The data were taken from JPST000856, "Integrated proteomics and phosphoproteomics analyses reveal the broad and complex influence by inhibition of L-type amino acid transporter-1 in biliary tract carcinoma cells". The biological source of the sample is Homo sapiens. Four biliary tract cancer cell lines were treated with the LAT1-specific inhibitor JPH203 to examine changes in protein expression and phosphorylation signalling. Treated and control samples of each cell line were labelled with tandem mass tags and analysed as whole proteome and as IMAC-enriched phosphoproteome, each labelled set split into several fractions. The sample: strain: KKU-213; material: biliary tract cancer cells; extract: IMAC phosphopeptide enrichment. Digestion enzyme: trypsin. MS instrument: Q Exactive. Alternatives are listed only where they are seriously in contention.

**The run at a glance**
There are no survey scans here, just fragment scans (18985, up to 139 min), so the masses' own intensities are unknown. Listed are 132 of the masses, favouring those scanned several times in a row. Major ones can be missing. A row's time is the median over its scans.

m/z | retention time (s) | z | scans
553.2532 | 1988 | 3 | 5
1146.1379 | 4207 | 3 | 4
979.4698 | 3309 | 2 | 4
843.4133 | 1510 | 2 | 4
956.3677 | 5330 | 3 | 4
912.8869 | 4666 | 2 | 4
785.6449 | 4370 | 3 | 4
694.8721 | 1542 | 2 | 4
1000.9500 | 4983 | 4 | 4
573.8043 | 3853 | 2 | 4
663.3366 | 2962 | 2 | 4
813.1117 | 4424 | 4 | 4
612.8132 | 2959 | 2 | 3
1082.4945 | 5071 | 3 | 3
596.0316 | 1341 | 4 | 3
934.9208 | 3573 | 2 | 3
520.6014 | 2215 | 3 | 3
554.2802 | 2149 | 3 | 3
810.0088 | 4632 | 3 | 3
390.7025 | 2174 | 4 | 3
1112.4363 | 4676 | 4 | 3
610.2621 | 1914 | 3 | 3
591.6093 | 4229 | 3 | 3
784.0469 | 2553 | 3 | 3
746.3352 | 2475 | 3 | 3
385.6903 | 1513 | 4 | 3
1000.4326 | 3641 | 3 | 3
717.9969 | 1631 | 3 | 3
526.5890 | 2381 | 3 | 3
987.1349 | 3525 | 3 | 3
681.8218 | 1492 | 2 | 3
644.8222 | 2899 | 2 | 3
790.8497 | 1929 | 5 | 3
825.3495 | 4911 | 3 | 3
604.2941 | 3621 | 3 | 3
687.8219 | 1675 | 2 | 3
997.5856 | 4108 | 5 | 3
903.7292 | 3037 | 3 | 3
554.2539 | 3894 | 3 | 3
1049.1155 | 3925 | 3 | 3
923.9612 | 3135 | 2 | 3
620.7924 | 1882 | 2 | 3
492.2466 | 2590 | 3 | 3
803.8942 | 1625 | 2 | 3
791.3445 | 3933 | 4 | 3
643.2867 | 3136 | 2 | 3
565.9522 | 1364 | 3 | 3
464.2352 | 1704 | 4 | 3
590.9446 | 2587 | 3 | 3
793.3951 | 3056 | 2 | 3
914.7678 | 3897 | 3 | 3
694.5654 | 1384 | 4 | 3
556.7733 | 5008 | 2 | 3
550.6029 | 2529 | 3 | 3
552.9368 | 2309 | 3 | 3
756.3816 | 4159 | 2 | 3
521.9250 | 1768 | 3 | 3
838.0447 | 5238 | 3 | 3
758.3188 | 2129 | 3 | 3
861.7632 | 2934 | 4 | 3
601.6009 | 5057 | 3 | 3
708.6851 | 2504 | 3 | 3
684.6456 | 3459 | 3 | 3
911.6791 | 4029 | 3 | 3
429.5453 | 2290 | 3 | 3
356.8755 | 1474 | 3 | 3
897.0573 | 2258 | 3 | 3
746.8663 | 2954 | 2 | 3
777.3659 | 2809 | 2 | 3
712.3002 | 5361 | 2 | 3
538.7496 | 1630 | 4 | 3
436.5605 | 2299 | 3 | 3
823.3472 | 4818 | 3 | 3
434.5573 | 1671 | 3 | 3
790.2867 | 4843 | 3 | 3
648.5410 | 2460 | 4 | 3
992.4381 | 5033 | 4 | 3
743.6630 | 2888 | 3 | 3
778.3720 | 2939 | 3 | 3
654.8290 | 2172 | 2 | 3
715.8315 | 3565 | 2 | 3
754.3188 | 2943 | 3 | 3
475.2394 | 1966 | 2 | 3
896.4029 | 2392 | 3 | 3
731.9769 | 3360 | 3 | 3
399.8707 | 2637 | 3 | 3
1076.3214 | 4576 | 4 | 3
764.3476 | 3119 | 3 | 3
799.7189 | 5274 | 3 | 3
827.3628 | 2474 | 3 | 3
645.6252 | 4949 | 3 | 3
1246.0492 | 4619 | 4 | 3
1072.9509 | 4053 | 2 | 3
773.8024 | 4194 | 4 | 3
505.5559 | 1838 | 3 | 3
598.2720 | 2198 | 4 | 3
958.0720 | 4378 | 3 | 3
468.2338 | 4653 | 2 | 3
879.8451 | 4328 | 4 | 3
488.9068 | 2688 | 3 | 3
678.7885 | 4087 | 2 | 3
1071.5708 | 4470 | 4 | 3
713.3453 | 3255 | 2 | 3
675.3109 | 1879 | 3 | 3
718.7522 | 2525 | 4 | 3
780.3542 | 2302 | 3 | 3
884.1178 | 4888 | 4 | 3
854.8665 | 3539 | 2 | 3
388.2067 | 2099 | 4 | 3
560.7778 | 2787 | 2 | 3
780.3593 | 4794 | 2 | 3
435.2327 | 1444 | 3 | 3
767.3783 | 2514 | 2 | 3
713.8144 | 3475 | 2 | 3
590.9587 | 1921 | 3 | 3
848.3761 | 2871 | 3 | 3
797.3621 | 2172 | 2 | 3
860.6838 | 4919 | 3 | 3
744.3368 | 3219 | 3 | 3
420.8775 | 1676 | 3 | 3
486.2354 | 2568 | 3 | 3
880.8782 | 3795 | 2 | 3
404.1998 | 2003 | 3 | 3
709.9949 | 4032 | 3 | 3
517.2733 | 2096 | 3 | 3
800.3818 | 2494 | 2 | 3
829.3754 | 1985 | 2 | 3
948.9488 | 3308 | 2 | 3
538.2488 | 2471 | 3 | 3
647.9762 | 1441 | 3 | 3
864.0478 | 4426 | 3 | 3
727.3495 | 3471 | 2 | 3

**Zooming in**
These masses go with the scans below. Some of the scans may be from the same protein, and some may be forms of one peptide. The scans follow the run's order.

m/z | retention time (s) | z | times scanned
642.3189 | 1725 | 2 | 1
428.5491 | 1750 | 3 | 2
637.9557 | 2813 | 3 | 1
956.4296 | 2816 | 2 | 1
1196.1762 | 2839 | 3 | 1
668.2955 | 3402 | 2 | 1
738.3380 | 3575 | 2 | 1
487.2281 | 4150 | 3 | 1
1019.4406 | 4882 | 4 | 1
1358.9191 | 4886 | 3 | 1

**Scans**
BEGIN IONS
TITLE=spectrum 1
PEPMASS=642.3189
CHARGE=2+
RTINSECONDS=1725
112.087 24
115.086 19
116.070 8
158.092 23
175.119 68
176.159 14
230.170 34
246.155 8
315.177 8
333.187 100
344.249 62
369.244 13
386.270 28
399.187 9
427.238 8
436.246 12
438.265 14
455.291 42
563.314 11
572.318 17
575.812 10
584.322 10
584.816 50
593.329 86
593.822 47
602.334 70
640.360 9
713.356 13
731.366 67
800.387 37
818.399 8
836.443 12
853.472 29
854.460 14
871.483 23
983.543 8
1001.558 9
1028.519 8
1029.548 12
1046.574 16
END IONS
Peak assignments:
- 175.119: y1+ +R
- 246.155: y2+ +A
- 333.187: y3+ +S
- 731.366: y7+
- 386.270: b1+ +(tmt)-R
- 158.092: y1-NH3+
- 315.177: y3-H2O+
- 713.356: y7-H2O+
- 800.387: y8-H3PO4+
- 455.291: b2-H3PO4+
- 853.472: b6-H3PO4+
- 427.238: b6-H3PO4++
- 593.329: parent-H3PO4++
- 399.187: int(PSVD)
- 112.087: Imm-R-NH3
- 230.170: cleaved tag
Peptide matches: {"(tmt)-RS(ph)PSVDSAR": "confident, 98%"}
Protein: Splicing regulator ARVCF (ARVCF, O00192)

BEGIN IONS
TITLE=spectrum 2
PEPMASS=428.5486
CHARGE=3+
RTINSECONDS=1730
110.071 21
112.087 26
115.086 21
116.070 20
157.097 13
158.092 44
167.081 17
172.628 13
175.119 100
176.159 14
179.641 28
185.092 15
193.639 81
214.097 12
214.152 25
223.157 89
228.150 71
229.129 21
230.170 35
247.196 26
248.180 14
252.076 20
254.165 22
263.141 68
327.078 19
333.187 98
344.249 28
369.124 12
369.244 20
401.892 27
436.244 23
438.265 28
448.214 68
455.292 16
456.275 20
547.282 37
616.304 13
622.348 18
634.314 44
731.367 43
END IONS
Same neutral mass as scan 1, at another charge and at about the same time. The peaks in common include scan 1's y1+, y3+ and y7+.
Peak assignments:
- 175.119: y1+ +R
- 333.187: y3+ +SA
- 448.214: y4+ +D
- 547.282: y5+ +V
- 634.314: y6+ +S
- 731.367: y7+ +P
- 193.639: b1++ +(tmt)-R
- 158.092: y1-NH3+
- 229.129: y2-NH3+
- 616.304: y6-H2O+
- 455.292: b2-H3PO4+
- 228.150: b2-H3PO4++
- 157.097: int(PS-CO)
- 167.081: int(PS-H2O)
- 185.092: int(PS)
- 112.087: Imm-R-NH3
- 230.170: cleaved tag
Peptide matches: {"(tmt)-RS(ph)PSVDSAR": "confident, 99%"}
Protein: Splicing regulator ARVCF (ARVCF, O00192)

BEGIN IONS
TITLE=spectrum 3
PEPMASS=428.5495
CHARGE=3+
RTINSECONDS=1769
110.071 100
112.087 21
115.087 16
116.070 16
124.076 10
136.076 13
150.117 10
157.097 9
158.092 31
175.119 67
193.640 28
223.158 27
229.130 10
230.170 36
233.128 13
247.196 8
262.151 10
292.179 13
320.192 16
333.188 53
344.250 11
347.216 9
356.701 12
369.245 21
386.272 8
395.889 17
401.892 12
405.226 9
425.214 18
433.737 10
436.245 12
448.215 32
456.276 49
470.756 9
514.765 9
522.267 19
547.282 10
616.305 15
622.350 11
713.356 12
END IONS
Same precursor as scan 2. A modification may sit on another residue here, which would move the fragments between the two sites. The peaks in common include that scan's b1++, y1+, y3+, y4+ and y5+.
Peak assignments:
- 175.119: y1+ +R
- 333.188: y3+ +SA
- 448.215: y4+ +D
- 547.282: y5+ +V
- 386.272: b1+ +(tmt)-R
- 193.640: b1++
- 158.092: y1-NH3+
- 229.130: y2-NH3+
- 616.305: y6-H3PO4+
- 713.356: y7-H3PO4+
- 456.276: b2-NH3+
- 320.192: b4-H3PO4++
- 470.756: b7-H3PO4++
- 395.889: parent-H3PO4+++
- 112.087: Imm-R-NH3
- 230.170: cleaved tag
Peptide matches: {"(tmt)-RSPS(ph)VDSAR": "probable, 95%"}
Protein: Splicing regulator ARVCF (ARVCF, O00192)

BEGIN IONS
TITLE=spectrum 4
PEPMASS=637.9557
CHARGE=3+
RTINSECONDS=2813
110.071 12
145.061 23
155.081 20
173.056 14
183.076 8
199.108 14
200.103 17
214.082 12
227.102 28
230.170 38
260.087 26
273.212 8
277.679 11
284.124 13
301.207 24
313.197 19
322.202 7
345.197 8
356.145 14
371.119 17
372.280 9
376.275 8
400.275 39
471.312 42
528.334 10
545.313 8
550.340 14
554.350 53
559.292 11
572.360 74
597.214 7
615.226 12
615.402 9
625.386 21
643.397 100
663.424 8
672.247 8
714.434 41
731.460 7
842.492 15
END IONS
Peak assignments:
- 301.207: b1+ +(tmt)-A
- 400.275: b2+ +V
- 471.312: b3+ +A
- 572.360: b4+ +T
- 643.397: b5+ +A
- 714.434: b6+ +A
- 842.492: b7+ +Q
- 145.061: y2-H3PO4+
- 260.087: y3-H3PO4+
- 615.226: y6-H3PO4+
- 672.247: y7-H3PO4+
- 554.350: b4-H2O+
- 625.386: b5-H2O+
- 273.212: a1+
- 372.280: a2+
- 615.402: a5+
- 155.081: int(GP)
- 199.108: int(PE-CO)
- 200.103: int(AQ)
- 227.102: int(PE)
- 284.124: int(GPE)
- 356.145: int(PEE)
- 230.170: cleaved tag
Peptide matches: {"(tmt)-AVATAAQAQTGPEEDS(ph)G": "probable, 90%", "(tmt)-AVATAAQAQT(ph)GPEEDSG": "unlikely, 5%"}
Protein: Treacle protein (TCOF1, Q13428)

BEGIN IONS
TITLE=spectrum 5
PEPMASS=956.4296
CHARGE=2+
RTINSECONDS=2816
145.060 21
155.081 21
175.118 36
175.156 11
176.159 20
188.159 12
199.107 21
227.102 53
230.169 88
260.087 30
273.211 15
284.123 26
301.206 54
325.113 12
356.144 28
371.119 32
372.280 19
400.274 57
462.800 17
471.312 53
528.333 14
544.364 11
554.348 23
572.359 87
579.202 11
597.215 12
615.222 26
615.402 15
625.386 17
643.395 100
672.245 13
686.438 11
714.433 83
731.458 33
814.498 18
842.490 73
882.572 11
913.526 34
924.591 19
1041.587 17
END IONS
The same neutral mass as scan 4, in a different charge state and at about the same time. The peaks in common include scan 4's b1+, b2+, b3+, b4+, b5+, b6+ and b7+.
Peak assignments:
- 301.206: b1+ +(tmt)-A
- 400.274: b2+ +V
- 471.312: b3+ +A
- 572.359: b4+ +T
- 643.395: b5+ +A
- 714.433: b6+ +A
- 842.490: b7+ +Q
- 913.526: b8+ +A
- 1041.587: b9+ +Q
- 145.060: y2-H3PO4+
- 260.087: y3-H3PO4+
- 615.222: y6-H3PO4+
- 672.245: y7-H3PO4+
- 554.348: b4-H2O+
- 625.386: b5-H2O+
- 273.211: a1+
- 372.280: a2+
- 544.364: a4+
- 615.402: a5+
- 686.438: a6+
- 814.498: a7+
- 155.081: int(GP)
- 199.107: int(PE-CO)
- 227.102: int(PE)
- 284.123: int(GPE)
- 356.144: int(PEE)
- 230.169: cleaved tag
Peptide matches: {"(tmt)-AVATAAQAQTGPEEDS(ph)G": "likely, 70%", "(tmt)-AVATAAQAQT(ph)GPEEDSG": "unlikely, 25%"}
Protein: Treacle protein (TCOF1, Q13428)

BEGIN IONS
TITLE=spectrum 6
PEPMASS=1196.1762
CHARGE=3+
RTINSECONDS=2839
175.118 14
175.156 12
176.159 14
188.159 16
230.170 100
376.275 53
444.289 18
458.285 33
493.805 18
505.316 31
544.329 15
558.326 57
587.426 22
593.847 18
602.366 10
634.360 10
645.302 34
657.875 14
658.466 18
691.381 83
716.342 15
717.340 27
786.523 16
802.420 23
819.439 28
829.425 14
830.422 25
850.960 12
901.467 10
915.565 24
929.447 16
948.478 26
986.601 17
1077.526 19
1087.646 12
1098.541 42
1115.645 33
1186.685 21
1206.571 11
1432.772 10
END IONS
Peak assignments:
- 376.275: y1+ +K(tmt)
- 505.316: y2+ +E
- 634.360: y3+ +E
- 691.381: y4+ +G
- 819.439: y5+ +Q
- 948.478: y6+ +E
- 1077.526: y7+ +E
- 1206.571: y8+ +E
- 587.426: b1+ +(tmt)-K(tmt)
- 658.466: b2+ +A
- 786.523: b3+ +Q
- 915.565: b4+ +E
- 458.285: b4++
- 986.601: b5+ +A
- 493.805: b5++
- 1115.645: b6+ +E
- 558.326: b6++
- 1186.685: b7+ +A
- 593.847: b7++
- 657.875: b8++ +Q
- 802.420: y5-NH3+
- 645.302: y9-H3PO4++
- 929.447: b13-H3PO4++
- 1087.646: a6+
- 230.170: cleaved tag
Peptide matches: {"(tmt)-K(tmt)AQEAEAQS(ph)EDDDEDT(ph)EEEQGEEK(tmt)": "confident, 99%"}
Protein: Nucleolar MIF4G domain-containing protein 1 (NOM1, Q5C9Z4)

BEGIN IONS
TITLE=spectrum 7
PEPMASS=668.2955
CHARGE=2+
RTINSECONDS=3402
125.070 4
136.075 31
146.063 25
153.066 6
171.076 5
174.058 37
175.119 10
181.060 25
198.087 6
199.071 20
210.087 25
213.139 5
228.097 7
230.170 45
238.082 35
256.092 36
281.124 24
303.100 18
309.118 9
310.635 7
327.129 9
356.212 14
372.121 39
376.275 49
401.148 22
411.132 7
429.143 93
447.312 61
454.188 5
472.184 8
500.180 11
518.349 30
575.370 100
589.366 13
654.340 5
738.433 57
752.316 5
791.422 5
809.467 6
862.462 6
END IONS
Peak assignments:
- 376.275: y1+ +K(tmt)
- 447.312: y2+ +A
- 518.349: y3+ +A
- 575.370: y4+ +G
- 738.433: y5+ +Y
- 809.467: y6+ +A
- 174.058: b1+ +(ac)-M
- 303.100: b2+ +E
- 372.121: b3-H3PO4+
- 429.143: b4-H3PO4+
- 500.180: b5-H3PO4+
- 146.063: a1+
- 136.075: Imm-Y
- 230.170: cleaved tag
Peptide matches: {"(ac)-MES(ph)GAYGAAK(tmt)": "confident, 99%"}
Protein: Synaptogyrin-2 (SYNGR2, O43760)

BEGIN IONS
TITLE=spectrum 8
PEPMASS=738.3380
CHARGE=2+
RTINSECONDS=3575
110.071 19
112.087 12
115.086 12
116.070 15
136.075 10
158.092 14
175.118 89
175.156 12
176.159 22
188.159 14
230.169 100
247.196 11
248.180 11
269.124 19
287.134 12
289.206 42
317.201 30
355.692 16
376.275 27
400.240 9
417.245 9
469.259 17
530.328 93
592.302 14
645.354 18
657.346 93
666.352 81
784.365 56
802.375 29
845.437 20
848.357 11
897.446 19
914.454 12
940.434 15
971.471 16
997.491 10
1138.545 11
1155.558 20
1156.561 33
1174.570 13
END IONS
Peak assignments:
- 175.118: y1+ +R
- 417.245: y3+ +LE
- 530.328: y4+ +L
- 645.354: y5+ +D
- 845.437: y7+ +AE
- 317.201: b1+ +(tmt)-S
- 158.092: y1-NH3+
- 287.134: y2-NH3+
- 914.454: y8-H3PO4+
- 400.240: b2-CH4SO+
- 848.357: b6-H3PO4+
- 289.206: a1+
- 112.087: Imm-R-NH3
- 230.169: cleaved tag
Peptide matches: {"(tmt)-SM(ox)S(ph)AEDLLER": "confident, 98%"}
Protein: Protein Shroom3 (SHROOM3, Q8TF72)

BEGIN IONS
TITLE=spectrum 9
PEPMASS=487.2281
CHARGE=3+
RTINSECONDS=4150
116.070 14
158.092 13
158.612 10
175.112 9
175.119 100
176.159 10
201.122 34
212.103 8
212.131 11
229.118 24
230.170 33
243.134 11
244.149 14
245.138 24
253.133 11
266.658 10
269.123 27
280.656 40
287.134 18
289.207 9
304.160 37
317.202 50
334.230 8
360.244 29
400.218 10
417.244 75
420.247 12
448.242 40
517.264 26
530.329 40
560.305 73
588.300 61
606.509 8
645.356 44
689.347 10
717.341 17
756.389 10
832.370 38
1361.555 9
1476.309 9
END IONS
Against scan 8, this peptide measures about 16.00 Da lighter. The peaks in common include that scan's b1+, y1+, y3+, y4+ and y5+.
Peak assignments:
- 175.119: y1+ +R
- 304.160: y2+ +E
- 417.244: y3+ +L
- 530.329: y4+ +L
- 645.356: y5+ +D
- 317.202: b1+ +(tmt)-S
- 448.242: b2+ +M
- 158.092: y1-NH3+
- 287.134: y2-NH3+
- 400.218: y3-NH3+
- 756.389: y6-H2O+
- 517.264: b3-H3PO4+
- 588.300: b4-H3PO4+
- 717.341: b5-H3PO4+
- 832.370: b6-H3PO4+
- 289.207: a1+
- 420.247: a2+
- 201.122: int(DL-CO)
- 229.118: int(DL)
- 243.134: int(LE)
- 230.170: cleaved tag
Peptide matches: {"(tmt)-SMS(ph)AEDLLER": "confident, 99%"}
Protein: Protein Shroom3 (SHROOM3, Q8TF72)

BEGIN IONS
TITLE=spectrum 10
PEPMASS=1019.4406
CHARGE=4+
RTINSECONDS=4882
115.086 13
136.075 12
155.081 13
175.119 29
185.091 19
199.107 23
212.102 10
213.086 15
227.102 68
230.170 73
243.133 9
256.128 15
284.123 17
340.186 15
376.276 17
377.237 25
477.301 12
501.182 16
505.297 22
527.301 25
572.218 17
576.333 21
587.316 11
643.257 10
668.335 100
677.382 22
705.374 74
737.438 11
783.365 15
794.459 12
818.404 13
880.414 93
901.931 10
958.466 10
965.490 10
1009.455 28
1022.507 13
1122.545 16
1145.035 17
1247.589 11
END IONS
Peak assignments:
- 175.119: y1+ +R
- 668.335: y6+
- 783.365: y7+ +D
- 880.414: y8+ +P
- 1009.455: y9+ +E
- 1122.545: y10+ +L
- 377.237: b1+ +(tmt)-F
- 505.297: b2+ +Q
- 576.333: b3+ +A
- 705.374: b4+ +E
- 965.490: b6+ +PY
- 1022.507: b7+ +G
- 477.301: a2+
- 677.382: a4+
- 155.081: int(GP)
- 185.091: int(PD-CO)
- 199.107: int(EP-CO)
- 212.102: int(GGP)
- 213.086: int(PD)
- 227.102: int(EP)
- 243.133: int(LE)
- 284.123: int(GPE)
- 340.186: int(PEL)
- 136.075: Imm-Y
- 230.170: cleaved tag
Peptide matches: {"(tmt)-FQAEPYGLEDDT(ph)RS(ph)LAADDEGGPELEPDYGTATR": "probable, 90%"}
Protein: Splicing regulator ARVCF (ARVCF, O00192)

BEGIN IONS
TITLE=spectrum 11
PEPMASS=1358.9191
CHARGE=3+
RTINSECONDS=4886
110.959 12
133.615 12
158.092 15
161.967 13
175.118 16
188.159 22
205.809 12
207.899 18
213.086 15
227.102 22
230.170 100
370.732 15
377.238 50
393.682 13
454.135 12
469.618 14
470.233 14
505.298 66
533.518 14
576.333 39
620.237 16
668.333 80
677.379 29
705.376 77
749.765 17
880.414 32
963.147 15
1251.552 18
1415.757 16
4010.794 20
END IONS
Peak assignments:
- 175.118: y1+ +R
- 668.333: y6+
- 880.414: y8+ +PD
- 377.238: b1+ +(tmt)-F
- 505.298: b2+ +Q
- 576.333: b3+ +A
- 705.376: b4+ +E
- 158.092: y1-NH3+
- 677.379: a4+
- 213.086: int(PD)
- 227.102: int(EP)
- 230.170: cleaved tag
Peptide matches: {"(tmt)-FQAEPY(ph)GLEDDTRS(ph)LAADDEGGPELEPDYGTATR": "unlikely, 25%", "(tmt)-FQAEPY(ph)GLEDDT(ph)RSLAADDEGGPELEPDYGTATR": "unlikely, 20%", "(tmt)-FQAEPYGLEDDT(ph)RS(ph)LAADDEGGPELEPDYGTATR": "unlikely, 15%"}
Protein: Splicing regulator ARVCF (ARVCF, O00192), if the peptide is right

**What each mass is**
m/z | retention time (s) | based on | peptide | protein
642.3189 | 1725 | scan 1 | (tmt)-RS(ph)PSVDSAR | ARVCF
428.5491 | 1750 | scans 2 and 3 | (tmt)-RS(ph)PSVDSAR | ARVCF
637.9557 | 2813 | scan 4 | (tmt)-AVATAAQAQTGPEEDS(ph)G (site uncertain) | TCOF1
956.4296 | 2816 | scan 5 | (tmt)-AVATAAQAQTGPEEDS(ph)G (site uncertain) | TCOF1
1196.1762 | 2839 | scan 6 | (tmt)-K(tmt)AQEAEAQS(ph)EDDDEDT(ph)EEEQGEEK(tmt) | NOM1
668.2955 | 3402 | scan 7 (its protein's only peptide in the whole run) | (ac)-MES(ph)GAYGAAK(tmt) | SYNGR2 (rests on one peptide)
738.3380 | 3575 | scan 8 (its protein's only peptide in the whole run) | (tmt)-SM(ox)S(ph)AEDLLER | SHROOM3 (rests on one peptide)
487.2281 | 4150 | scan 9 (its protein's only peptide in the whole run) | (tmt)-SMS(ph)AEDLLER | SHROOM3 (rests on one peptide)
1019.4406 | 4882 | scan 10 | (tmt)-FQAEPYGLEDDT(ph)RS(ph)LAADDEGGPELEPDYGTATR | ARVCF
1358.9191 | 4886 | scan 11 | (tmt)-FQAEPY(ph)GLEDDTRS(ph)LAADDEGGPELEPDYGTATR (only a guess) | ARVCF, if the peptide is right

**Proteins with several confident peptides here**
- Scans 1, 2, 3 and 10: 2 peptides of Splicing regulator ARVCF (ARVCF, O00192). These scans cover residues 254-287 and 342-350 of its 962 residues. Scan 11 may belong here too.